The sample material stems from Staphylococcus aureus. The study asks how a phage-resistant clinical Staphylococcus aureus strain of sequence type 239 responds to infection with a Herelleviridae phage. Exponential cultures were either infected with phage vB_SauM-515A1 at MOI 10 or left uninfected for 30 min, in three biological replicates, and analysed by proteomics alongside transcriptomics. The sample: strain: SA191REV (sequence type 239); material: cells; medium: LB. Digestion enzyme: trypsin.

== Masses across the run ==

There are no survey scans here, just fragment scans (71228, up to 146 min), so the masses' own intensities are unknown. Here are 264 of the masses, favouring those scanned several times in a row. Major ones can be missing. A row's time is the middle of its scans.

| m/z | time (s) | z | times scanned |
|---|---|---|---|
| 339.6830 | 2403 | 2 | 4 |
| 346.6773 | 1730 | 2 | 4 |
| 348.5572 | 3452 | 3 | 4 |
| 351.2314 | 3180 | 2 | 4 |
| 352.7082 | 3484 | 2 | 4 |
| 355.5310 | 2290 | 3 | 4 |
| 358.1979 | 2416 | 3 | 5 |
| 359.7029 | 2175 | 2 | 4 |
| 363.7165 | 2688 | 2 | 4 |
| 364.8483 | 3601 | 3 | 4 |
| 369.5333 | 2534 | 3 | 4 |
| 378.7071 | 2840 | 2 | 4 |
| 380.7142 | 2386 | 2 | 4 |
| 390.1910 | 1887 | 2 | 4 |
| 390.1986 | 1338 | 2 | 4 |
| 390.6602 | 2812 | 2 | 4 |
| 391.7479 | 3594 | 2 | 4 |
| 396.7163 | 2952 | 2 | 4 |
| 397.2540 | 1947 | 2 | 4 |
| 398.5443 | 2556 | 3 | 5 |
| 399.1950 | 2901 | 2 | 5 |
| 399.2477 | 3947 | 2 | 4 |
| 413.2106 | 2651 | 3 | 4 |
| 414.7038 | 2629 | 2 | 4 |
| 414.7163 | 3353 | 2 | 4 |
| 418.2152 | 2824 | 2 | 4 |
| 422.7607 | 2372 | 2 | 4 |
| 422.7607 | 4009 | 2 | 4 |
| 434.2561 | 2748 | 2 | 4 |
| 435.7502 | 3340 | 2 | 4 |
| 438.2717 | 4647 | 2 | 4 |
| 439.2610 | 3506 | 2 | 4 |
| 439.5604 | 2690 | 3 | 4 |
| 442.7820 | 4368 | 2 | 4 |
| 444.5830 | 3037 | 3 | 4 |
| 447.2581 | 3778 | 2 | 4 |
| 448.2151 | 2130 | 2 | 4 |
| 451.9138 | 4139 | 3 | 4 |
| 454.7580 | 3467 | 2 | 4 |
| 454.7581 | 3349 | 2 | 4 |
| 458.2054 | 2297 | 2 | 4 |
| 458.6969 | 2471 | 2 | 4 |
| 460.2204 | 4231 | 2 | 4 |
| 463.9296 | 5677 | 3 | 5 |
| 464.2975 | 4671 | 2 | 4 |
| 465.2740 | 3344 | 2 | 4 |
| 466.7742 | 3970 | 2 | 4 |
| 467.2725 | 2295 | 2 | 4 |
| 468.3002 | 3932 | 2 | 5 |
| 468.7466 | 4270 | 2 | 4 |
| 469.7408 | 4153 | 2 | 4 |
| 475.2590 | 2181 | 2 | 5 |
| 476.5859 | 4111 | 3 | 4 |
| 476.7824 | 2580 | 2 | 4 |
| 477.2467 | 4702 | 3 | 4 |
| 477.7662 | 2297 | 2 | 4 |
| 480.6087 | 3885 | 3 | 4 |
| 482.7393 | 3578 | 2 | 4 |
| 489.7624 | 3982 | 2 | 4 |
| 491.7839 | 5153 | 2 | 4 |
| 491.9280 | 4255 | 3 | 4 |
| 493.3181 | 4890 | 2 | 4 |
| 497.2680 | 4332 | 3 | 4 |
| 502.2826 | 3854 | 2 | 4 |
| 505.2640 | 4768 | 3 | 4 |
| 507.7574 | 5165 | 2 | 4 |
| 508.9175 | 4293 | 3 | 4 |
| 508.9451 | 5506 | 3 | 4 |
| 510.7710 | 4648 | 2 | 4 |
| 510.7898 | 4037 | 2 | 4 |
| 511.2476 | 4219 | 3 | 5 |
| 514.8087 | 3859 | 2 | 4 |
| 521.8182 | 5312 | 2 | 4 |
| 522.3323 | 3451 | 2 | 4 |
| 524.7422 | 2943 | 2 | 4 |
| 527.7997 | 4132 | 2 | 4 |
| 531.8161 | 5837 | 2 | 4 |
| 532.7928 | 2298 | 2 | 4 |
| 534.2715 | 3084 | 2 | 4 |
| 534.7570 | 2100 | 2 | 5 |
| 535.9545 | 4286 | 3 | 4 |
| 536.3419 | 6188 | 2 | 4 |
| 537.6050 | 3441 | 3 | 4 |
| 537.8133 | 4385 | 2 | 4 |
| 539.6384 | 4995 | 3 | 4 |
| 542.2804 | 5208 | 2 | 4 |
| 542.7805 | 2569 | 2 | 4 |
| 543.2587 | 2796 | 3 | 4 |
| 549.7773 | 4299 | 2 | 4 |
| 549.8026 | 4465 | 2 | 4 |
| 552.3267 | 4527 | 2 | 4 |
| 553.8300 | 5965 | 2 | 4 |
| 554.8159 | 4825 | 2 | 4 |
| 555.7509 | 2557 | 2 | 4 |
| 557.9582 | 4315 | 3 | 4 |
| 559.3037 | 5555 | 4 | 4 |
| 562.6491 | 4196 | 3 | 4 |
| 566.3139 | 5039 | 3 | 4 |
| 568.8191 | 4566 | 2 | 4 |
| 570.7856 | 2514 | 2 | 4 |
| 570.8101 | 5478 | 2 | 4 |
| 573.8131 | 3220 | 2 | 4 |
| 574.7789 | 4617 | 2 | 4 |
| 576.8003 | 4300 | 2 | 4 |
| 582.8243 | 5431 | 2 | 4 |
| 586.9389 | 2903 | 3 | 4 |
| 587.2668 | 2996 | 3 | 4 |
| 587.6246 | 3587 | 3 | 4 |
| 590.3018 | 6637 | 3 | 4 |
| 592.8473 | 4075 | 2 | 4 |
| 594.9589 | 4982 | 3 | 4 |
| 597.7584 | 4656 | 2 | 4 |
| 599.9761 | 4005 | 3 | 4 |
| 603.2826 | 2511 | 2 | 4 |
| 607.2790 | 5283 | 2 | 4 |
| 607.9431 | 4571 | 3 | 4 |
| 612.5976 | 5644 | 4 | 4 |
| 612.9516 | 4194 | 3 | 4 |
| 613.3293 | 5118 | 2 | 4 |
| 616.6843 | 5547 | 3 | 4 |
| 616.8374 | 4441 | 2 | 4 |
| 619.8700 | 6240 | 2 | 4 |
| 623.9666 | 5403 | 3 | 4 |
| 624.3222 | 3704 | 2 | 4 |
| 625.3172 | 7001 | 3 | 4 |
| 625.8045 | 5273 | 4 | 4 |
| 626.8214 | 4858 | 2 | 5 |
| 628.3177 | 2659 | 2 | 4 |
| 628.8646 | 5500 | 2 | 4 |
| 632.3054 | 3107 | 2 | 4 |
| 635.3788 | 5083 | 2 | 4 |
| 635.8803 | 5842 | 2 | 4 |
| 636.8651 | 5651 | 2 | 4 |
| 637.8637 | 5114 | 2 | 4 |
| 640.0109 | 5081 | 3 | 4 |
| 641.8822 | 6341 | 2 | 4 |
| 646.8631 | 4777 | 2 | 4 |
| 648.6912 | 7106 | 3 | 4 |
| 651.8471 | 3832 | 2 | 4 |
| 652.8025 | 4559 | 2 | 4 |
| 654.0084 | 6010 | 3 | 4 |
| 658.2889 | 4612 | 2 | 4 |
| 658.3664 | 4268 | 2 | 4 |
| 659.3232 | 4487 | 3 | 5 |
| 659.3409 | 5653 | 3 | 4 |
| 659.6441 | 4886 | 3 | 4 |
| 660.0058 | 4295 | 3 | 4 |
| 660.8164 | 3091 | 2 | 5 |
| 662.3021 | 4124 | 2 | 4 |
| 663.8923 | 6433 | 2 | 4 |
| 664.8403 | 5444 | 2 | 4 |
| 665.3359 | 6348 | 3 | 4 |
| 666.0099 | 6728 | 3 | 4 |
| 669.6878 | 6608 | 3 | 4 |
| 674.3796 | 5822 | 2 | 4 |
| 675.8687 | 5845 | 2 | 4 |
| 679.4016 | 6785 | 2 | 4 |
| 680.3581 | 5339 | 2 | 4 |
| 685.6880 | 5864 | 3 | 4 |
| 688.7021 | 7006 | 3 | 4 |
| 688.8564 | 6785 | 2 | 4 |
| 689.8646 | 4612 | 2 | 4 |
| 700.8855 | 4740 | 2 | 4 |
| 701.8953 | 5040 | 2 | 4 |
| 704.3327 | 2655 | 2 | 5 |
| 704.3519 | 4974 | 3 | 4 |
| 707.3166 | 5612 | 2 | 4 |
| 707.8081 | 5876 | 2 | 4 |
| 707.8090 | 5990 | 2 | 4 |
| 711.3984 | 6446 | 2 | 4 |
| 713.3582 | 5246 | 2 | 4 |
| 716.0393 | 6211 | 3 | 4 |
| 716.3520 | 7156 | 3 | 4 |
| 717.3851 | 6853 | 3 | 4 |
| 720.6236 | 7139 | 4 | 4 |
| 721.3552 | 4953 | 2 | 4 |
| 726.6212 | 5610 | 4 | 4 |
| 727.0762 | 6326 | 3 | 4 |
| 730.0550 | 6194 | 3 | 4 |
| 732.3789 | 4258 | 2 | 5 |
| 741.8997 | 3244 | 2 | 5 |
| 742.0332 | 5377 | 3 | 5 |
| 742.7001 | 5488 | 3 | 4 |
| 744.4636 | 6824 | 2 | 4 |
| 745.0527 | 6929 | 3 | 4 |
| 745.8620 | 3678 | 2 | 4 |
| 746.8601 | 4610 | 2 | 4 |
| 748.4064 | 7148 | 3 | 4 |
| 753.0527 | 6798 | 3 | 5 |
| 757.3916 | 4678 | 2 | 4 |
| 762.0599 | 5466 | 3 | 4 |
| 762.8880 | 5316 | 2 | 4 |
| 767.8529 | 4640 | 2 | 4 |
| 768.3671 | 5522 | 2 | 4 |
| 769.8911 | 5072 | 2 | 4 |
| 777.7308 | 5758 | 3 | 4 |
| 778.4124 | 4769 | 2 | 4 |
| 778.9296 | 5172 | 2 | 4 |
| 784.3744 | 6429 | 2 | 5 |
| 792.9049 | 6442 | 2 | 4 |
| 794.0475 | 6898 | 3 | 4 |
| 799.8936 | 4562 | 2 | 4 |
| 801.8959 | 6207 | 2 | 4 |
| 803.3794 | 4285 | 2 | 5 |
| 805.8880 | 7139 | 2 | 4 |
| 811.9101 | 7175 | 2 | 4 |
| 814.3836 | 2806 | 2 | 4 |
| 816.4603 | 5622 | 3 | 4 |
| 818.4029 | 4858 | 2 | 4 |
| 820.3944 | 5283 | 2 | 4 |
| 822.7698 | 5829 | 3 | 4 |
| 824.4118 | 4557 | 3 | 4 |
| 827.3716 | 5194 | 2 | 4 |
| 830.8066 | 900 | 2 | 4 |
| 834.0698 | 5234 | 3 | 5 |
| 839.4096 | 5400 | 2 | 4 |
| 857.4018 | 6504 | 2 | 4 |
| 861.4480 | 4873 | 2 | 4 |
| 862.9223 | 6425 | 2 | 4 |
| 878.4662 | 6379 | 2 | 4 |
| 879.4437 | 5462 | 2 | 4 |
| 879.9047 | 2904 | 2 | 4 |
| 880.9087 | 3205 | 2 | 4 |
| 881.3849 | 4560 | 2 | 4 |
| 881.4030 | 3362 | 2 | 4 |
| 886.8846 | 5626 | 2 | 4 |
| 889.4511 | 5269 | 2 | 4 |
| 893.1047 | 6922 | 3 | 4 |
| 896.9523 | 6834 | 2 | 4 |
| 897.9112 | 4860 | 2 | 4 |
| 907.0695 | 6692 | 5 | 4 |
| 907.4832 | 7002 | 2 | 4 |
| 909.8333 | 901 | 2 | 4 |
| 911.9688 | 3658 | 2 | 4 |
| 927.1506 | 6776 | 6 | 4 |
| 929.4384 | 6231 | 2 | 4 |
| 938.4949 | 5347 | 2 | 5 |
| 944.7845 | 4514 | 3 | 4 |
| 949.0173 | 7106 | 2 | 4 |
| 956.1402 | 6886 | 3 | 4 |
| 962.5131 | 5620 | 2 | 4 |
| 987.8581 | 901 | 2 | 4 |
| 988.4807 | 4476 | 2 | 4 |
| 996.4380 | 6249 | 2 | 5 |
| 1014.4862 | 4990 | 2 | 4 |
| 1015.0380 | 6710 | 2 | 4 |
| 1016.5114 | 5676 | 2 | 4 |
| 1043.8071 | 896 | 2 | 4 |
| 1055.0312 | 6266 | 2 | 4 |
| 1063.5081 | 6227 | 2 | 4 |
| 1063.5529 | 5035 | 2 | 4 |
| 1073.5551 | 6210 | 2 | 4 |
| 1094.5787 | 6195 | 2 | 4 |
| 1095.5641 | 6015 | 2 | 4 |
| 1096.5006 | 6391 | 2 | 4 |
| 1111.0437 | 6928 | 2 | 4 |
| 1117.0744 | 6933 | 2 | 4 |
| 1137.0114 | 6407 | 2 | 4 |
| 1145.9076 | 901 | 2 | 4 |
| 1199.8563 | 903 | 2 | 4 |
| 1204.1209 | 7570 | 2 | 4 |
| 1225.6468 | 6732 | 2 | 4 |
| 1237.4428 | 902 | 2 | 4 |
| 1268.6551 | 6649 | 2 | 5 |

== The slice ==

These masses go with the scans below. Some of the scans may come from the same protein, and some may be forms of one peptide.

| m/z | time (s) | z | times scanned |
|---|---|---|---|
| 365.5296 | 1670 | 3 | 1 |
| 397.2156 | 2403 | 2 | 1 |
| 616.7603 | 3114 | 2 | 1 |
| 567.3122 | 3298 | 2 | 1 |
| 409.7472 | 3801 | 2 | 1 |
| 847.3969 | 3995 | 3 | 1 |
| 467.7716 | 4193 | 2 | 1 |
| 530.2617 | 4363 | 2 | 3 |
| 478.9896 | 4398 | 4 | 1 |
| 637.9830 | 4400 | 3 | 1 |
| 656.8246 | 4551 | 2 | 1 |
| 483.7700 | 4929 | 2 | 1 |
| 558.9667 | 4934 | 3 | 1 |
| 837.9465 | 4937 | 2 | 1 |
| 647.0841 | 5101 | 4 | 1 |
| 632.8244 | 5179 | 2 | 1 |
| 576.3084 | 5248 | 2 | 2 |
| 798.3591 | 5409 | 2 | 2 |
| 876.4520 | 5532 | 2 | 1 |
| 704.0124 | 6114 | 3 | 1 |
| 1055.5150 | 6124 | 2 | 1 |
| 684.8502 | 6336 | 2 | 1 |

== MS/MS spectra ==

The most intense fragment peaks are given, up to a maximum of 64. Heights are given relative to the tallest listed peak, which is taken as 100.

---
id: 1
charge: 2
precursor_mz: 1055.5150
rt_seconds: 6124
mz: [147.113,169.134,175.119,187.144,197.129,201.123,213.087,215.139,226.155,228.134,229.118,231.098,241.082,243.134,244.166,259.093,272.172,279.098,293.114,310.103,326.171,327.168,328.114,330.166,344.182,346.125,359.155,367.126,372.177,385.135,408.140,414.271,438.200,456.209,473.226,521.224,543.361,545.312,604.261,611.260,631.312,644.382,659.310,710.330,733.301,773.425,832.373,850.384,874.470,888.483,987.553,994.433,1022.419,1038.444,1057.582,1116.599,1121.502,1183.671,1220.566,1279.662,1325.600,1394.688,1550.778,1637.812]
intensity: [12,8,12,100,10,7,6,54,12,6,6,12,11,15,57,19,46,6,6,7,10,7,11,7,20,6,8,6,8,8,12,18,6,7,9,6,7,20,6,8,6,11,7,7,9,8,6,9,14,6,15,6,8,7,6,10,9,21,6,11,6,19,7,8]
Matched peaks:
m/z 147.113: y(1) +K
m/z 244.166: y(2) +P
m/z 414.271: y(4) +GL
m/z 545.312: y(5) +M
m/z 644.382: y(6) +V
m/z 773.425: y(7) +E
m/z 874.470: y(8) +T
m/z 987.553: y(9) +L
m/z 1116.599: y(10) +E
m/z 1279.662: y(11) +Y
m/z 1394.688: y(12) +D
m/z 1550.778: y(14) +GV
m/z 1637.812: y(15) +S
m/z 215.139: b(2) +TL
m/z 344.182: b(3) +E
m/z 473.226: b(4) +E
m/z 994.433: b(9)
m/z 226.155: y(2)-H2O
m/z 197.129: b(2)-H2O
m/z 326.171: b(3)-H2O
m/z 187.144: a(2)
m/z 201.123: int(EV-CO)
m/z 213.087: int(TE-H2O)
m/z 229.118: int(EV)
m/z 231.098: int(TE)
m/z 241.082: int(EE-H2O)
m/z 243.134: int(LE)
m/z 259.093: int(EE)
m/z 279.098: int(DY)
m/z 293.114: int(YE)
m/z 328.114: int(EES-H2O)
m/z 330.166: int(TEV)
m/z 346.125: int(EES)
m/z 359.155: int(SGVD)
m/z 372.177: int(LEE)
m/z 408.140: int(DYE)
m/z 521.224: int(DYEL)
Suggested sequence: TLEESGVDYELTEVMGLPK - very high

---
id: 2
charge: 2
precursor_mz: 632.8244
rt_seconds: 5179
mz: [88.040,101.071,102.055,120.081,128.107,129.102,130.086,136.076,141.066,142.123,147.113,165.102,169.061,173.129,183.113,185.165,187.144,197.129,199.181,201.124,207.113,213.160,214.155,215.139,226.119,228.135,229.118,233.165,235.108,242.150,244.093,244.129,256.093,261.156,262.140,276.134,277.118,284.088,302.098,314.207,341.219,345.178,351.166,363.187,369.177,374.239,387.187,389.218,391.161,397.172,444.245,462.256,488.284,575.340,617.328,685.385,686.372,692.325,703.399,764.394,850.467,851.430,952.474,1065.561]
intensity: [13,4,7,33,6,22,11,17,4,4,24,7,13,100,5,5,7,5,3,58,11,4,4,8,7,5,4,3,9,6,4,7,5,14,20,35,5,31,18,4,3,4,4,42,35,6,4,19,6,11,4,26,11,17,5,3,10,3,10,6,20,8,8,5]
Matched peaks:
m/z 147.113: y(1) +K
m/z 262.140: y(2) +D
m/z 363.187: y(3) +T
m/z 462.256: y(4) +V
m/z 575.340: y(5) +I
m/z 703.399: y(6) +Q
m/z 850.467: y(7) +F
m/z 302.098: b(3) +EGD
m/z 129.102: y(1)-H2O
m/z 130.086: y(1)-NH3
m/z 244.129: y(2)-H2O
m/z 345.178: y(3)-H2O
m/z 444.245: y(4)-H2O
m/z 685.385: y(6)-H2O
m/z 686.372: y(6)-NH3
m/z 169.061: b(2)-H2O
m/z 284.088: b(3)-H2O
m/z 397.172: b(4)-H2O
m/z 102.055: a(1)
m/z 314.207: int(IVT)
m/z 341.219: int(QIV)
m/z 389.218: int(IFQ)
m/z 488.284: int(FQIV)
m/z 88.040: Imm-D
m/z 101.071: Imm-Q
m/z 120.081: Imm-F
Suggested sequence: EGDIFQIVTDK - very high

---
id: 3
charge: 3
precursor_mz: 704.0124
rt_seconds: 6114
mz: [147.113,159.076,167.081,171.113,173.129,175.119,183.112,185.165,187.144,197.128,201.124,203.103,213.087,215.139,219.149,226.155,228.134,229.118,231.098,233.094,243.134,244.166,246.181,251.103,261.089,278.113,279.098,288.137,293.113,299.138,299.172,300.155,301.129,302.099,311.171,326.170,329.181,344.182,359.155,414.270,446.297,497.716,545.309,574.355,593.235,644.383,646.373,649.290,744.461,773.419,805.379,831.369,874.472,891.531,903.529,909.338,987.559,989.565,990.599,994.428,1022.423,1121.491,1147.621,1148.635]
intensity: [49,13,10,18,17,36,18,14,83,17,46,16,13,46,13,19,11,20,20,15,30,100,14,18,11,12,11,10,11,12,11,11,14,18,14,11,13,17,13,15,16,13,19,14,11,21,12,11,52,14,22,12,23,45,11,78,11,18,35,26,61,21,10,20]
Same neutral mass as scan 1, at another charge and at about the same time. The peaks in common include scan 1's y(1), y(2), y(4), y(5), y(6), y(7), y(8) and y(9).
Matched peaks:
m/z 147.113: y(1) +K
m/z 244.166: y(2) +P
m/z 414.270: y(4) +GL
m/z 545.309: y(5) +M
m/z 644.383: y(6) +V
m/z 773.419: y(7) +E
m/z 874.472: y(8) +T
m/z 987.559: y(9) +L
m/z 215.139: b(2) +TL
m/z 344.182: b(3) +E
m/z 831.369: b(8)
m/z 994.428: b(9) +Y
m/z 226.155: y(2)-H2O
m/z 197.128: b(2)-H2O
m/z 326.170: b(3)-H2O
m/z 187.144: a(2)
m/z 288.137: int(VMG)
m/z 359.155: int(SGVD)
Suggested sequence: TLEESGVDYELTEVMGLPK - very high

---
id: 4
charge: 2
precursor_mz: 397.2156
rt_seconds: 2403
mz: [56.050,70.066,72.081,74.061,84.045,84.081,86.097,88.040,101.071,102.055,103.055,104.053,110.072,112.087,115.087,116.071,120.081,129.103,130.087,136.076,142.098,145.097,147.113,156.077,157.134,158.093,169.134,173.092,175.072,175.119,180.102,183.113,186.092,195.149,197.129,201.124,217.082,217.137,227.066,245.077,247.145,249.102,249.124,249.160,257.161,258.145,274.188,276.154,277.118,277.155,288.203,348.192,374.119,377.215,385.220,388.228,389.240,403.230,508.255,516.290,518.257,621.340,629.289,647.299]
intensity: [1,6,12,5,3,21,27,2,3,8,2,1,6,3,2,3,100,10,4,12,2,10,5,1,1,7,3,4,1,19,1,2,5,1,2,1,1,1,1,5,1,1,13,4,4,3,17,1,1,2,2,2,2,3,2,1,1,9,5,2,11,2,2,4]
Matched peaks:
m/z 175.119: y(1) +R
m/z 377.215: y(3) +TT
m/z 508.255: y(4) +M
m/z 621.340: y(5) +I
m/z 173.092: b(2) +TA
m/z 158.093: y(1)-NH3
m/z 74.061: a(1)
m/z 145.097: a(2)
m/z 86.097: Imm-L/I
m/z 104.053: Imm-M
m/z 112.087: Imm-R-NH3
Suggested sequence: TAIMTTR - very high

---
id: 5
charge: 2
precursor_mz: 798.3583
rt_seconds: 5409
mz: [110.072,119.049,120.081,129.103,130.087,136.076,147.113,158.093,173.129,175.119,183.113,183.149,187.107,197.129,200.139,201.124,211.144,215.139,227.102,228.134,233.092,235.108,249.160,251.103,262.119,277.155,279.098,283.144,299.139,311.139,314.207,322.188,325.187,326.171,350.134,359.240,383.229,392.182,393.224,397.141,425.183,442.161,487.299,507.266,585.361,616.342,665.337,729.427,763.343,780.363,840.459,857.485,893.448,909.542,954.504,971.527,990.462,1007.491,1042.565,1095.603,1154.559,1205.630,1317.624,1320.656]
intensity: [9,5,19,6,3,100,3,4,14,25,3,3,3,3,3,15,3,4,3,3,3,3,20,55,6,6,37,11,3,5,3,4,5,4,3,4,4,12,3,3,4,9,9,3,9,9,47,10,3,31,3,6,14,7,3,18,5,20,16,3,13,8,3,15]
Matched peaks:
m/z 175.119: y(1) +R
m/z 322.188: y(2) +F
m/z 393.224: y(3) +A
m/z 507.266: y(4) +N
m/z 665.337: y(6) +GT
m/z 780.363: y(7) +D
m/z 893.448: y(8) +I
m/z 1007.491: y(9) +N
m/z 1154.559: y(10) +F
m/z 1317.624: y(11) +Y
m/z 279.098: b(2) +DY
m/z 442.161: b(3) +Y
m/z 158.093: y(1)-NH3
m/z 763.343: y(7)-NH3
m/z 990.462: y(9)-NH3
m/z 251.103: a(2)
m/z 200.139: int(NI-CO)
m/z 228.134: int(NI)
m/z 262.119: int(FN)
m/z 283.144: int(YF-CO)
m/z 311.139: int(YF)
m/z 425.183: int(YFN)
m/z 120.081: Imm-F
m/z 136.076: Imm-Y
Suggested sequence: DYYFNIDGTNAFR - very high

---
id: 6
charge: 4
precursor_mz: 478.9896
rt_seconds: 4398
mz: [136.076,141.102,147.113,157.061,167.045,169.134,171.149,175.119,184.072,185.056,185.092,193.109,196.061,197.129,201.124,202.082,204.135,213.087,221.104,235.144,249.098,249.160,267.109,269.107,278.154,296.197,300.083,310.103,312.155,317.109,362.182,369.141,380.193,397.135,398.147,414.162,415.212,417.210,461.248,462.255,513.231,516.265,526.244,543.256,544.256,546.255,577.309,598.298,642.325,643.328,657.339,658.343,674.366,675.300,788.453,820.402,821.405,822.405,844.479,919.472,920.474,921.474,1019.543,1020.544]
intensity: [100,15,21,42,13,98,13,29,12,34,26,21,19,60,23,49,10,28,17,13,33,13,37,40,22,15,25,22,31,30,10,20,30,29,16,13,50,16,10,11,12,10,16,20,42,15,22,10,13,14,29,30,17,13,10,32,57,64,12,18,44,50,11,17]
Matched peaks:
m/z 175.119: y(1) +R
m/z 577.309: y(5)
m/z 674.366: y(6) +P
m/z 462.255: y(4)-H2O
m/z 657.339: y(6)-NH3
m/z 136.076: Imm-Y
m/z 658.343: y(6)-NH3 M+1
Suggested sequence: HGHSYDTIVIDPPSFAR isolated at M+1 - low

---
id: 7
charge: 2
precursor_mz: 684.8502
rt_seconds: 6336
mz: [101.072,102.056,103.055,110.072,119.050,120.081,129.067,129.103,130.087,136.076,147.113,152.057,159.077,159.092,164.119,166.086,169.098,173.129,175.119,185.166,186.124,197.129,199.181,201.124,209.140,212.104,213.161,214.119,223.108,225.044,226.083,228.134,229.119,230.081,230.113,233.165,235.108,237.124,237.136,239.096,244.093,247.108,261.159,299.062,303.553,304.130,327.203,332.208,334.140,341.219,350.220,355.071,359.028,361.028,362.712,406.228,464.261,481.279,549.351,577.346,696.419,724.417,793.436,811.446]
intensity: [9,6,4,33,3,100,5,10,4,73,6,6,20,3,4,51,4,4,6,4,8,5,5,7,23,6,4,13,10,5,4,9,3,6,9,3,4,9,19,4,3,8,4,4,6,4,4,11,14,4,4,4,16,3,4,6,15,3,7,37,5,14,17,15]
Matched peaks:
m/z 166.086: y(1) +F
m/z 237.124: y(2) +A
m/z 237.136: b(2) +HV
m/z 350.220: b(3) +L
m/z 464.261: b(4) +N
m/z 577.346: b(5) +L
m/z 724.417: b(6) +F
m/z 362.712: b(6)++
m/z 811.446: b(7) +S
m/z 406.228: b(7)++
m/z 332.208: b(3)-H2O
m/z 793.436: b(7)-H2O
m/z 209.140: a(2)
m/z 549.351: a(5)
m/z 696.419: a(6)
m/z 101.072: int(GA-CO)
m/z 129.067: int(GA)
m/z 159.077: int(TG)
m/z 185.166: int(VL-CO)
m/z 212.104: int(TGA-H2O)
m/z 213.161: int(VL)
m/z 228.134: int(LN)
m/z 230.113: int(TGA)
m/z 233.165: int(LF-CO)
m/z 235.108: int(FS)
m/z 261.159: int(LF)
m/z 327.203: int(VLN)
m/z 341.219: int(LNL)
m/z 110.072: Imm-H
m/z 120.081: Imm-F
m/z 136.076: Imm-Y
Suggested sequence: HVLNLFSYTGAF - very high

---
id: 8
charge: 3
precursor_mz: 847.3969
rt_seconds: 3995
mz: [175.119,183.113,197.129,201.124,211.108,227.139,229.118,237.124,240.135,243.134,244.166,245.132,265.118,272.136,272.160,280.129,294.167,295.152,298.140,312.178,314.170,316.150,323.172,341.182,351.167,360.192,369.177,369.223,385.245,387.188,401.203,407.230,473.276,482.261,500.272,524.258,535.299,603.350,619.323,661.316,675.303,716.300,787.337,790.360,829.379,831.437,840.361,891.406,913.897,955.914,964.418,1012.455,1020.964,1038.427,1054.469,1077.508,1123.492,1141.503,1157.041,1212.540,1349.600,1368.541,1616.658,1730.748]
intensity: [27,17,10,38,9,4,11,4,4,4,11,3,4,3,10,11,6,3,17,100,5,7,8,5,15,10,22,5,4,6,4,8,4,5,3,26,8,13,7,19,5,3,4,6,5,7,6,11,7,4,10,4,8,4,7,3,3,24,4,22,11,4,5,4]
Matched peaks:
m/z 175.119: y(1) +R
m/z 312.178: y(2) +H
m/z 524.258: y(4) +PD
m/z 661.316: y(5) +H
m/z 790.360: y(6) +E
m/z 891.406: y(7) +T
m/z 1054.469: y(8) +Y
m/z 1141.503: y(9) +S
m/z 1212.540: y(10) +A
m/z 1349.600: y(11) +H
m/z 675.303: y(11)++
m/z 840.361: y(14)++ +SNE
m/z 913.897: y(15)++ +F
m/z 964.418: y(16)++ +T
m/z 1020.964: y(17)++ +L
m/z 1077.508: y(18)++ +L
m/z 229.118: b(2) +EV
m/z 316.150: b(3) +S
m/z 387.188: b(4) +A
m/z 500.272: b(5) +L
m/z 294.167: y(2)-H2O
m/z 295.152: y(2)-NH3
m/z 1123.492: y(9)-H2O
m/z 955.914: y(16)-NH3++
m/z 1012.455: y(17)-NH3++
m/z 211.108: b(2)-H2O
m/z 298.140: b(3)-H2O
m/z 369.177: b(4)-H2O
m/z 482.261: b(5)-H2O
m/z 201.124: a(2)
m/z 237.124: int(YT-CO)
m/z 265.118: int(YT)
m/z 272.160: int(SAL)
m/z 385.245: int(SALL)
Suggested sequence: EVSALLTFSNEHASYTEHPDHR - very high

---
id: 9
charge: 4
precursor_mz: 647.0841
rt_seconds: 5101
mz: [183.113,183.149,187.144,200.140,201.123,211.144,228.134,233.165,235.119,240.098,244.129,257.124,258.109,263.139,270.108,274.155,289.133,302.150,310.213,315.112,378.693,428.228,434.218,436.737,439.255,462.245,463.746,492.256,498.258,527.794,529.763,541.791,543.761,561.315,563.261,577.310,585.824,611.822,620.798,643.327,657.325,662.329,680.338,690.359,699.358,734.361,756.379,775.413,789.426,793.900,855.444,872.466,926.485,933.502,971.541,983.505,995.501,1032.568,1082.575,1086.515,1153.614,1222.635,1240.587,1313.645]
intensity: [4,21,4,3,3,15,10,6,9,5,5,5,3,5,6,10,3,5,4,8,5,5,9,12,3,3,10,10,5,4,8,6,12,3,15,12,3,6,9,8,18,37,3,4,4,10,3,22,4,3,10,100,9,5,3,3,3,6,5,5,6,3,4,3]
Matched peaks:
m/z 434.218: y(3) +QMR
m/z 563.261: y(4) +E
m/z 662.329: y(5) +V
m/z 775.413: y(6) +L
m/z 872.466: y(7) +P
m/z 436.737: y(7)++
m/z 971.541: y(8) +V
m/z 228.134: b(2) +IN
m/z 462.245: b(4) +PH
m/z 561.315: b(5) +V
m/z 690.359: b(6) +E
m/z 789.426: b(7) +V
m/z 926.485: b(8) +H
m/z 463.746: b(8)++
m/z 983.505: b(9) +G
m/z 492.256: b(9)++
m/z 1082.575: b(10) +V
m/z 541.791: b(10)++
m/z 1153.614: b(11) +A
m/z 577.310: b(11)++
m/z 1313.645: b(12) +C(cam)
m/z 657.325: b(12)++
m/z 734.361: b(14)++ +PG
m/z 289.133: y(2)-NH3
m/z 855.444: y(7)-NH3
m/z 428.228: y(7)-NH3++
m/z 200.140: a(2)
m/z 183.149: int(PL-CO)
m/z 211.144: int(PL)
m/z 235.119: int(PH)
m/z 240.098: int(EQ-H2O)
m/z 258.109: int(EQ)
m/z 302.150: int(PGF)
m/z 310.213: int(VPL)
m/z 315.112: int(C(cam)PG)
m/z 439.255: int(PLVE)
m/z 699.358: int(PHVEVH)
Suggested sequence: INPHVEVHGVAC(cam)PGFVPLVEQMR - very high

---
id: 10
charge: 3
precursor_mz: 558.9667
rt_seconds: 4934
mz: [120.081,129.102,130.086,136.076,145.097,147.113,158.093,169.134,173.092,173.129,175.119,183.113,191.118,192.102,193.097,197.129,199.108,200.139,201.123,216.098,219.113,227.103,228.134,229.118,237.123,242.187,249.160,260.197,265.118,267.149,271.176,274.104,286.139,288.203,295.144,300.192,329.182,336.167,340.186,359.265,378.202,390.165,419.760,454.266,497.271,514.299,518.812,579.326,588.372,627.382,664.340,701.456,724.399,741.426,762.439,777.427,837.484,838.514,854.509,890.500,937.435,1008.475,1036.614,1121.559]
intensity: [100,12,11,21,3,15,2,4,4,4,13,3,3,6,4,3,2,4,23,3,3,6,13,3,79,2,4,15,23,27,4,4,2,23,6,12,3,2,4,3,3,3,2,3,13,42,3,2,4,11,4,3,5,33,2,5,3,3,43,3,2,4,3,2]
Matched peaks:
m/z 147.113: y(1) +K
m/z 260.197: y(2) +I
m/z 588.372: y(5) +TNI
m/z 701.456: y(6) +I
m/z 838.514: y(7) +H
m/z 419.760: y(7)++
m/z 1036.614: y(9) +PT
m/z 518.812: y(9)++
m/z 295.144: b(2) +FF
m/z 129.102: y(1)-H2O
m/z 130.086: y(1)-NH3
m/z 242.187: y(2)-H2O
m/z 267.149: a(2)
m/z 274.104: int(TGD)
m/z 329.182: int(ITN)
m/z 336.167: int(PTH)
m/z 664.340: int(PTHITN)
m/z 120.081: Imm-F
Suggested sequence: FFATGDPTHITNIIK - very high

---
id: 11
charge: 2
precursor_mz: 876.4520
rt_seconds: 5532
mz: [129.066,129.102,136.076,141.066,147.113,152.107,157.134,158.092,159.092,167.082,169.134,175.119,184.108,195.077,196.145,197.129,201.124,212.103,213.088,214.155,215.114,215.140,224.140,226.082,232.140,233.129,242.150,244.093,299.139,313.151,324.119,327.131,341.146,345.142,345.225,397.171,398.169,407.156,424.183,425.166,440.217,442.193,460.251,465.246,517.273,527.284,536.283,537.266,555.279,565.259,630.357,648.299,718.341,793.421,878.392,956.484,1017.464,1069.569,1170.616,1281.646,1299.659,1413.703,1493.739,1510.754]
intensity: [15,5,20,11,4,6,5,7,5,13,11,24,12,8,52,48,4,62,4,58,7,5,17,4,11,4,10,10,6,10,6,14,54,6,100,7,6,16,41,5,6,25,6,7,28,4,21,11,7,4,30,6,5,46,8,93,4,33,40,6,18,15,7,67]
Matched peaks:
m/z 175.119: y(1) +R
m/z 232.140: y(2) +G
m/z 345.225: y(3) +I
m/z 460.251: y(4) +D
m/z 517.273: y(5) +G
m/z 630.357: y(6) +L
m/z 793.421: y(7) +Y
m/z 956.484: y(8) +Y
m/z 1069.569: y(9) +I
m/z 1170.616: y(10) +T
m/z 1299.659: y(11) +E
m/z 1413.703: y(12) +N
m/z 1510.754: y(13) +P
m/z 242.150: b(2) +QL
m/z 158.092: y(1)-NH3
m/z 215.114: y(2)-NH3
m/z 1281.646: y(11)-H2O
m/z 1493.739: y(13)-NH3
m/z 224.140: b(2)-H2O
m/z 565.259: b(5)-NH3
m/z 214.155: a(2)
m/z 184.108: int(PN-CO)
m/z 197.129: int(TI-H2O)
m/z 212.103: int(PN)
m/z 215.140: int(TI)
m/z 226.082: int(NE-H2O)
m/z 244.093: int(NE)
m/z 299.139: int(YY-CO)
m/z 327.131: int(YY)
m/z 341.146: int(PNE)
m/z 345.142: int(NET)
m/z 440.217: int(IYY)
m/z 442.193: int(PNET)
m/z 555.279: int(PNETI)
m/z 718.341: int(PNETIY)
m/z 136.076: Imm-Y
Suggested sequence: QLPNETIYYLGDIGR - very high

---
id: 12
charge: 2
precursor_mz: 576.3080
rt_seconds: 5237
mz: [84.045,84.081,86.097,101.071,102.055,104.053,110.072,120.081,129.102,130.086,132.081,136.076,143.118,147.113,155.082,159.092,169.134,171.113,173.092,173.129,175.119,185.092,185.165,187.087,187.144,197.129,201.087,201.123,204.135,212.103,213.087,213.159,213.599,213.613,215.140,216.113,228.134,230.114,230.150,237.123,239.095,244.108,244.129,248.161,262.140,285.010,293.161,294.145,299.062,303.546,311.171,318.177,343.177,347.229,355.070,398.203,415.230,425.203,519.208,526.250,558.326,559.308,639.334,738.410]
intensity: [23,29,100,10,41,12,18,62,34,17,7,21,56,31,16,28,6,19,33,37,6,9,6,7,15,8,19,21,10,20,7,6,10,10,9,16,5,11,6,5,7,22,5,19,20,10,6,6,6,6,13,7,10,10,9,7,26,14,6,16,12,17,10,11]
Matched peaks:
m/z 147.113: y(1) +K
m/z 262.140: y(2) +D
m/z 425.203: y(3) +Y
m/z 526.250: y(4) +T
m/z 639.334: y(5) +L
m/z 738.410: y(6) +V
m/z 171.113: b(2) +GL
m/z 228.134: b(3) +G
m/z 129.102: y(1)-H2O
m/z 130.086: y(1)-NH3
m/z 244.129: y(2)-H2O
m/z 143.118: a(2)
m/z 343.177: int(GWV)
m/z 84.081: Imm-K-NH3
m/z 86.097: Imm-L/I
m/z 136.076: Imm-Y
m/z 159.092: Imm-W
Suggested sequence: GLGWVLTYDK - very high

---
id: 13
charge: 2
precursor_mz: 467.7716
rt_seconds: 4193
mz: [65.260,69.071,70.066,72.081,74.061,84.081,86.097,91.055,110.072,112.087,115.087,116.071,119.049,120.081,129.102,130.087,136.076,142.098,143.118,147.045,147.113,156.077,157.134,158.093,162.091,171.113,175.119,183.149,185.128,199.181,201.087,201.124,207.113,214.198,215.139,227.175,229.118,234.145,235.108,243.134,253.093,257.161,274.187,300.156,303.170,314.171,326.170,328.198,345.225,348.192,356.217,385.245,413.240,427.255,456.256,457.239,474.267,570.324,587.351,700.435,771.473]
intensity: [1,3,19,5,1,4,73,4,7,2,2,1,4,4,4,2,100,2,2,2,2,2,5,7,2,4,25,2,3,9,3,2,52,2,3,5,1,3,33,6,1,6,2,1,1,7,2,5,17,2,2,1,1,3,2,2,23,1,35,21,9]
Matched peaks:
m/z 175.119: y(1) +R
m/z 274.187: y(2) +V
m/z 345.225: y(3) +A
m/z 474.267: y(4) +E
m/z 587.351: y(5) +L
m/z 700.435: y(6) +I
m/z 771.473: y(7) +A
m/z 235.108: b(2) +YA
m/z 348.192: b(3) +I
m/z 158.093: y(1)-NH3
m/z 257.161: y(2)-NH3
m/z 328.198: y(3)-NH3
m/z 456.256: y(4)-H2O
m/z 457.239: y(4)-NH3
m/z 570.324: y(5)-NH3
m/z 207.113: a(2)
m/z 143.118: int(AV-CO)
m/z 157.134: int(AI-CO)
m/z 171.113: int(AV)
m/z 185.128: int(AI)
m/z 199.181: int(IL-CO)
m/z 201.087: int(EA)
m/z 215.139: int(LE-CO)
m/z 227.175: int(IL)
m/z 243.134: int(LE)
m/z 300.156: int(EAV)
m/z 314.171: int(LEA)
m/z 356.217: int(ILE)
m/z 413.240: int(LEAV)
m/z 427.255: int(AILE)
m/z 72.081: Imm-V
m/z 86.097: Imm-L/I
m/z 112.087: Imm-R-NH3
m/z 136.076: Imm-Y
Suggested sequence: YAILEAVR - very high

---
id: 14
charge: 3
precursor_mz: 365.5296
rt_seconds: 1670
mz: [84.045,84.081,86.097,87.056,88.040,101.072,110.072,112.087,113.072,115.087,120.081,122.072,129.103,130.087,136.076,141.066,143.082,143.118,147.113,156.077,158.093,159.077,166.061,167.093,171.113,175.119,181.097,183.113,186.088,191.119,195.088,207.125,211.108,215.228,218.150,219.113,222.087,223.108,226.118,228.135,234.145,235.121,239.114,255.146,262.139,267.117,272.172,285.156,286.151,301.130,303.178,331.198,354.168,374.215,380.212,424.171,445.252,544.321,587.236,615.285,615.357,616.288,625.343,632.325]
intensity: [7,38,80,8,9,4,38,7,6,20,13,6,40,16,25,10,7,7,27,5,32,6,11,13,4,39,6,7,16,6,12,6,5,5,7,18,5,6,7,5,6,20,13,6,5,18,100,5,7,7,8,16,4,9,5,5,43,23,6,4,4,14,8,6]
Matched peaks:
m/z 147.113: y(1) +K
m/z 234.145: y(2) +S
m/z 331.198: y(3) +P
m/z 380.212: y(6)++ +HYK
m/z 239.114: b(2) +TH
m/z 129.103: y(1)-H2O
m/z 130.087: y(1)-NH3
m/z 84.081: Imm-K-NH3
m/z 110.072: Imm-H
m/z 136.076: Imm-Y
Suggested sequence: THPHYKPSK - very high

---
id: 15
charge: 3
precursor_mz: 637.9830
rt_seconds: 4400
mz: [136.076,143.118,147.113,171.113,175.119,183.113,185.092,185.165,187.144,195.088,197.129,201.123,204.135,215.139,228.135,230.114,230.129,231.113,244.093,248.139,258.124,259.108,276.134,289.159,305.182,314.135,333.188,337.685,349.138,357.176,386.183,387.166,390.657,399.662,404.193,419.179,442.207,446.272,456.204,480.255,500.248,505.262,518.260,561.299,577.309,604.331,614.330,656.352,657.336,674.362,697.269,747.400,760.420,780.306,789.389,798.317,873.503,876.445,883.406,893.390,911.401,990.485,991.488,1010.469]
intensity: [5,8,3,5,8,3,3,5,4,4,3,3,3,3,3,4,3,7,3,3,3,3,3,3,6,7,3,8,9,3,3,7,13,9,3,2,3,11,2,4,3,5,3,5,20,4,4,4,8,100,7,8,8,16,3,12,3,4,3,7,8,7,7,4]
Matched peaks:
m/z 175.119: y(1) +R
m/z 480.255: y(4) +SFA
m/z 577.309: y(5) +P
m/z 289.159: y(5)++
m/z 674.362: y(6) +P
m/z 337.685: y(6)++
m/z 789.389: y(7) +D
m/z 195.088: b(2) +HG
m/z 419.179: b(4) +HS
m/z 697.269: b(6) +YD
m/z 349.138: b(6)++
m/z 798.317: b(7) +T
m/z 399.662: b(7)++
m/z 911.401: b(8) +I
m/z 456.204: b(8)++
m/z 1010.469: b(9) +V
m/z 656.352: y(6)-H2O
m/z 657.336: y(6)-NH3
m/z 314.135: b(3)-H2O
m/z 780.306: b(7)-H2O
m/z 390.657: b(7)-H2O++
m/z 893.390: b(8)-H2O
m/z 883.406: a(8)
m/z 185.092: int(PS)
m/z 187.144: int(TI-CO)
m/z 197.129: int(TI-H2O)
m/z 215.139: int(TI)
m/z 500.248: int(PPSFA)
m/z 136.076: Imm-Y
Suggested sequence: HGHSYDTIVIDPPSFAR - very high

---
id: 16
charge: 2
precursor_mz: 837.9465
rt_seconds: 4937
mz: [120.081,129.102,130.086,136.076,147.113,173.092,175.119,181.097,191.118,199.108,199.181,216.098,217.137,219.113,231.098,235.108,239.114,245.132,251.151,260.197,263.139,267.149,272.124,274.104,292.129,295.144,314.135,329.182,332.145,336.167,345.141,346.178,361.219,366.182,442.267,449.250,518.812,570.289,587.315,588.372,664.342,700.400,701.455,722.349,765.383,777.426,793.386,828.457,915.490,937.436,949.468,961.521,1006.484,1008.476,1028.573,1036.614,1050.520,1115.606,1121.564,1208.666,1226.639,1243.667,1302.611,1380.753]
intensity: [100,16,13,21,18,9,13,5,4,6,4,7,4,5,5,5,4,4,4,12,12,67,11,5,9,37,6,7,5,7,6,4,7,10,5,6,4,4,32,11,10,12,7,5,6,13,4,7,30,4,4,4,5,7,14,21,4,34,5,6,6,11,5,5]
Same neutral mass as scan 10, in a different charge state and at about the same time. The peaks in common include that scan's b(2), y(1), y(2), y(5), y(6), y(9) and y(9)++.
Matched peaks:
m/z 147.113: y(1) +K
m/z 260.197: y(2) +I
m/z 588.372: y(5) +TNI
m/z 701.455: y(6) +I
m/z 1036.614: y(9) +PTH
m/z 518.812: y(9)++
m/z 1208.666: y(11) +GD
m/z 1380.753: y(13) +AT
m/z 295.144: b(2) +FF
m/z 366.182: b(3) +A
m/z 1302.611: b(12)
m/z 129.102: y(1)-H2O
m/z 130.086: y(1)-NH3
m/z 267.149: a(2)
m/z 173.092: int(AT)
m/z 181.097: int(PT-H2O)
m/z 191.118: int(FA-CO)
m/z 199.108: int(PT)
m/z 216.098: int(TN)
m/z 219.113: int(FA)
m/z 239.114: int(TH)
m/z 251.151: int(HI)
m/z 274.104: int(TGD)
m/z 314.135: int(DPT)
m/z 329.182: int(ITN)
m/z 336.167: int(PTH)
m/z 345.141: int(ATGD)
m/z 442.267: int(ITNI)
m/z 449.250: int(PTHI)
m/z 664.342: int(PTHITN)
m/z 120.081: Imm-F
Suggested sequence: FFATGDPTHITNIIK - very high

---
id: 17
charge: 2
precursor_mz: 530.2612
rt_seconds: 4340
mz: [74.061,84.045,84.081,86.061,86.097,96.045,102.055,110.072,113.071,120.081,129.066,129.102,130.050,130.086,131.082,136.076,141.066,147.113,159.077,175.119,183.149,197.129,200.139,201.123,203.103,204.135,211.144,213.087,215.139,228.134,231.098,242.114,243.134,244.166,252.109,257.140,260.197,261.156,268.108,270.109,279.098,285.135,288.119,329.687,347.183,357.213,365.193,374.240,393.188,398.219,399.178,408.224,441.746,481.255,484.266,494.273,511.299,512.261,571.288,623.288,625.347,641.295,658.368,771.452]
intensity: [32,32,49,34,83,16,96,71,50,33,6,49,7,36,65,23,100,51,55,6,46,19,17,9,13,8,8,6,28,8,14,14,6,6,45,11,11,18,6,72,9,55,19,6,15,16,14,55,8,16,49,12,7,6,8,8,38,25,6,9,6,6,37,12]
Matched peaks:
m/z 147.113: y(1) +K
m/z 204.135: y(2) +G
m/z 261.156: y(3) +G
m/z 408.224: y(4) +F
m/z 571.288: y(5) +Y
m/z 211.144: b(2) +PI
m/z 129.102: y(1)-H2O
m/z 130.086: y(1)-NH3
m/z 183.149: a(2)
m/z 84.081: Imm-K-NH3
m/z 86.097: Imm-L/I
m/z 120.081: Imm-F
m/z 136.076: Imm-Y
Suggested sequence: PIYDYFGGK - high

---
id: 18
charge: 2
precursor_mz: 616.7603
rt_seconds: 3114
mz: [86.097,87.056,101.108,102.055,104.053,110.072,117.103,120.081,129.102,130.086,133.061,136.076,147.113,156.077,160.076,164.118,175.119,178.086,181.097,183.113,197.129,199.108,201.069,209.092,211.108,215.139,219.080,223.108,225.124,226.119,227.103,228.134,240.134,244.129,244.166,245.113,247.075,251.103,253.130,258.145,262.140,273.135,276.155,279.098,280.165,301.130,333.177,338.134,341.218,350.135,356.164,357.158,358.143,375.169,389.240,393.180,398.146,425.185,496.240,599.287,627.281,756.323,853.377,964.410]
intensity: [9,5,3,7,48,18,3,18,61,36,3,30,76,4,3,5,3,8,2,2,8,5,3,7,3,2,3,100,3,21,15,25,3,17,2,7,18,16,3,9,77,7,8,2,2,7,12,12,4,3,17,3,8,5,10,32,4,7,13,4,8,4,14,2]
Matched peaks:
m/z 147.113: y(1) +K
m/z 276.155: y(2) +E
m/z 333.177: y(3) +G
m/z 496.240: y(4) +Y
m/z 627.281: y(5) +M
m/z 756.323: y(6) +E
m/z 853.377: y(7) +P
m/z 251.103: b(2) +SY
m/z 129.102: y(1)-H2O
m/z 130.086: y(1)-NH3
m/z 258.145: y(2)-H2O
m/z 964.410: y(8)-H2O
m/z 223.108: a(2)
m/z 199.108: int(EP-CO)
m/z 209.092: int(EP-H2O)
m/z 227.103: int(EP)
m/z 350.135: int(YGE)
m/z 358.143: int(PEM)
m/z 101.108: Imm-K
m/z 102.055: Imm-E
m/z 104.053: Imm-M
m/z 136.076: Imm-Y
Suggested sequence: SYEPEMYGEK - very high

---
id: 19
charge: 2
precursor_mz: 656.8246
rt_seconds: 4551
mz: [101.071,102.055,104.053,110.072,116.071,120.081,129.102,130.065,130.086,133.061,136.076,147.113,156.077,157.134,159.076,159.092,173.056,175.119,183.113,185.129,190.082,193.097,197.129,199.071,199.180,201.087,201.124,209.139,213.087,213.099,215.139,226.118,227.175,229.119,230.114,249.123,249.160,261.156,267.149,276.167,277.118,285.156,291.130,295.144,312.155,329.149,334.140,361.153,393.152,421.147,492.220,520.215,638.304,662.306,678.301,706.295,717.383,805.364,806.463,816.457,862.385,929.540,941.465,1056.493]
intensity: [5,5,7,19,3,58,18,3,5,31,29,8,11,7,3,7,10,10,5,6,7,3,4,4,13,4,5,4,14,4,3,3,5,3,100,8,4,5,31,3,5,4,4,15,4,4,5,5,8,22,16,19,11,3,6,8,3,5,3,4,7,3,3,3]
Matched peaks:
m/z 147.113: y(1) +K
m/z 261.156: y(2) +N
m/z 717.383: y(6)
m/z 277.118: b(2) +FE
m/z 334.140: b(3) +G
m/z 129.102: y(1)-H2O
m/z 130.086: y(1)-NH3
m/z 249.123: a(2)
m/z 102.055: Imm-E
m/z 120.081: Imm-F
m/z 136.076: Imm-Y
Suggested sequence: FEGVYLEVDNK - very high

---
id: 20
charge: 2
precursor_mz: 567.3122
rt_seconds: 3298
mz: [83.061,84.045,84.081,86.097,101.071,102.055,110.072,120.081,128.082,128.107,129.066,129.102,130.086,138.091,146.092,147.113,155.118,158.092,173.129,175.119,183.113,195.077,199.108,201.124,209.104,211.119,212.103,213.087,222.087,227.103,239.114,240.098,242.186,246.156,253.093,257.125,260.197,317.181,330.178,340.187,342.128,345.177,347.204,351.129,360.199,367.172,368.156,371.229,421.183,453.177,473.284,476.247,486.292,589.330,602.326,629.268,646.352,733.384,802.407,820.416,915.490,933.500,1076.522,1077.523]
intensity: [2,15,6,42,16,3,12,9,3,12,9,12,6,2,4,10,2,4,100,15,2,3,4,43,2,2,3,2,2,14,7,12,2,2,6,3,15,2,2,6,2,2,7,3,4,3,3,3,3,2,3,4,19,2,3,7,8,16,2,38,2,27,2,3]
Matched peaks:
m/z 175.119: y(1) +R
m/z 246.156: y(2) +A
m/z 347.204: y(3) +T
m/z 476.247: y(4) +E
m/z 589.330: y(5) +L
m/z 646.352: y(6) +G
m/z 733.384: y(7) +S
m/z 820.416: y(8) +S
m/z 933.500: y(9) +I
m/z 201.124: b(2) +TV
m/z 158.092: y(1)-NH3
m/z 330.178: y(3)-NH3
m/z 802.407: y(8)-H2O
m/z 915.490: y(9)-H2O
m/z 183.113: b(2)-H2O
m/z 173.129: a(2)
m/z 345.177: int(ISSG)
m/z 84.045: Imm-E-H2O
m/z 86.097: Imm-L/I
m/z 102.055: Imm-E
Suggested sequence: TVISSGLETAR - very high

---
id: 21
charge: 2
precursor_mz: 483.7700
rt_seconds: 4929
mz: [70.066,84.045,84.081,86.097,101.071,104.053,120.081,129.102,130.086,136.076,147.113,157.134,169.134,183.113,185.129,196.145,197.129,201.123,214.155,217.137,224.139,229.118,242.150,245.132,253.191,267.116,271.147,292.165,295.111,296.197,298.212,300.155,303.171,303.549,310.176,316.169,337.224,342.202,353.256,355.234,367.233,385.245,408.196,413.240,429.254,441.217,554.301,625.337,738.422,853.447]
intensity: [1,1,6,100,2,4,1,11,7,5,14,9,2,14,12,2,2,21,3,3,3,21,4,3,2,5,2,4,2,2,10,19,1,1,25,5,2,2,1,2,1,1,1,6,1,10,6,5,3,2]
Matched peaks:
m/z 147.113: y(1) +K
m/z 310.176: y(2) +Y
m/z 441.217: y(3) +M
m/z 554.301: y(4) +L
m/z 625.337: y(5) +A
m/z 738.422: y(6) +L
m/z 853.447: y(7) +D
m/z 229.118: b(2) +LD
m/z 342.202: b(3) +L
m/z 413.240: b(4) +A
m/z 129.102: y(1)-H2O
m/z 130.086: y(1)-NH3
m/z 292.165: y(2)-H2O
m/z 201.123: a(2)
m/z 385.245: a(4)
m/z 157.134: int(LA-CO)
m/z 185.129: int(LA)
m/z 217.137: int(LM-CO)
m/z 245.132: int(LM)
m/z 267.116: int(MY-CO)
m/z 295.111: int(MY)
m/z 298.212: int(LAL)
m/z 300.155: int(DLA)
m/z 316.169: int(ALM)
m/z 408.196: int(LMY)
m/z 429.254: int(LALM)
m/z 84.081: Imm-K-NH3
m/z 86.097: Imm-L/I
m/z 104.053: Imm-M
m/z 136.076: Imm-Y
Suggested sequence: LDLALMYK - very high

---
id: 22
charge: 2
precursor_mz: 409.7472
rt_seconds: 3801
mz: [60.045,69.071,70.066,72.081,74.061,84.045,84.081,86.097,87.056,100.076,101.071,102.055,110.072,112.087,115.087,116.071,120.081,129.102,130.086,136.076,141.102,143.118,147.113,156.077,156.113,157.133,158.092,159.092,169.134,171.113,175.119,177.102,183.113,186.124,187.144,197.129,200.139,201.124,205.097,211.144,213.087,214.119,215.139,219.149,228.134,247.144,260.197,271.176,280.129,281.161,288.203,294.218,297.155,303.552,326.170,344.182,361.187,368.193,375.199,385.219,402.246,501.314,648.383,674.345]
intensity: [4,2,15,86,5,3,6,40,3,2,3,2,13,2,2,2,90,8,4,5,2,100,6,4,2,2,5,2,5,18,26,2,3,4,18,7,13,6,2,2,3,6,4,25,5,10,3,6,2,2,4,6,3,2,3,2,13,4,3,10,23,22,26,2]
Matched peaks:
m/z 175.119: y(1) +R
m/z 288.203: y(2) +I
m/z 402.246: y(3) +N
m/z 501.314: y(4) +V
m/z 648.383: y(5) +F
m/z 171.113: b(2) +AV
m/z 158.092: y(1)-NH3
m/z 271.176: y(2)-NH3
m/z 385.219: y(3)-NH3
m/z 143.118: a(2)
m/z 186.124: int(VN-CO)
m/z 200.139: int(NI-CO)
m/z 214.119: int(VN)
m/z 219.149: int(VF-CO)
m/z 228.134: int(NI)
m/z 247.144: int(VF)
m/z 361.187: int(FVN)
m/z 72.081: Imm-V
m/z 86.097: Imm-L/I
m/z 87.056: Imm-N
m/z 112.087: Imm-R-NH3
m/z 120.081: Imm-F
Suggested sequence: AVFVNIR - very high

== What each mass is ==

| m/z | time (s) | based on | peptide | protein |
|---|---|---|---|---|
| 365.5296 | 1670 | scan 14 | THPHYKPSK | Class I SAM-dependent rRNA methyltransferase (A0A850FWT4) |
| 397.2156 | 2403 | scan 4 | TAIMTTR | murI |
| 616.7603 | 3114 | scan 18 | SYEPEMYGEK | Acetyltransferase (X5DTL3) |
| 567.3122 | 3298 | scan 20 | TVISSGLETAR | murI |
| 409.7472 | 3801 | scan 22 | AVFVNIR | Class I SAM-dependent rRNA methyltransferase (A0A850FWT4) |
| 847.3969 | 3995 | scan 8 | EVSALLTFSNEHASYTEHPDHR | murI |
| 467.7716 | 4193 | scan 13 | YAILEAVR | Class I SAM-dependent rRNA methyltransferase (A0A850FWT4) |
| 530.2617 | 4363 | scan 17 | PIYDYFGGK | murI |
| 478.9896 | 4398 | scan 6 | HGHSYDTIVIDPPSFAR isolated at M+1 (only a guess) | Class I SAM-dependent rRNA methyltransferase (A0A850FWT4), if the peptide is right |
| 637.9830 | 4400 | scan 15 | HGHSYDTIVIDPPSFAR | Class I SAM-dependent rRNA methyltransferase (A0A850FWT4) |
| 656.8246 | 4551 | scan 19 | FEGVYLEVDNK | Acetyltransferase (X5DTL3) |
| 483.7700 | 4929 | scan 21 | LDLALMYK | Acetyltransferase (X5DTL3) |
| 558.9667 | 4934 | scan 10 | FFATGDPTHITNIIK | murI |
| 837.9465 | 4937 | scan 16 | FFATGDPTHITNIIK | murI |
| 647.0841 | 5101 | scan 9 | INPHVEVHGVAC(cam)PGFVPLVEQMR | murI |
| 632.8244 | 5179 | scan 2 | EGDIFQIVTDK | Class I SAM-dependent rRNA methyltransferase (A0A850FWT4) |
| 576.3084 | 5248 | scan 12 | GLGWVLTYDK | Class I SAM-dependent rRNA methyltransferase (A0A850FWT4) |
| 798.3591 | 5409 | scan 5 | DYYFNIDGTNAFR | Class I SAM-dependent rRNA methyltransferase (A0A850FWT4) |
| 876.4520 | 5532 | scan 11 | QLPNETIYYLGDIGR | murI |
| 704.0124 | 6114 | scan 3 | TLEESGVDYELTEVMGLPK | Class I SAM-dependent rRNA methyltransferase (A0A850FWT4) |
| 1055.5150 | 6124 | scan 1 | TLEESGVDYELTEVMGLPK | Class I SAM-dependent rRNA methyltransferase (A0A850FWT4) |
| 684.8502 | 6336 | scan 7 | HVLNLFSYTGAF | Class I SAM-dependent rRNA methyltransferase (A0A850FWT4) |

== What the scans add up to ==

- Scans 1, 2, 3, 5, 7, 12, 13, 14, 15 and 22: 9 peptides of Class I SAM-dependent rRNA methyltransferase (GQX37_03435, A0A850FWT4). These scans cover residues 34-44, 59-68, 89-101, 136-143, 217-228, 283-299, 349-367, 371-379 and 383-389 of its 390 residues. Scan 6 may belong here too.
- Scans 4, 8, 9, 10, 11, 16, 17 and 20: 7 peptides of Glutamate racemase (murI, P63637). These scans cover residues 24-38, 101-107, 132-154, 193-201 and 203-250 of its 266 residues.
- Scans 18, 19 and 21: 3 peptides of Acetyltransferase (ACR79_11400, X5DTL3). These scans cover residues 111-121 and 139-156 of its 158 residues.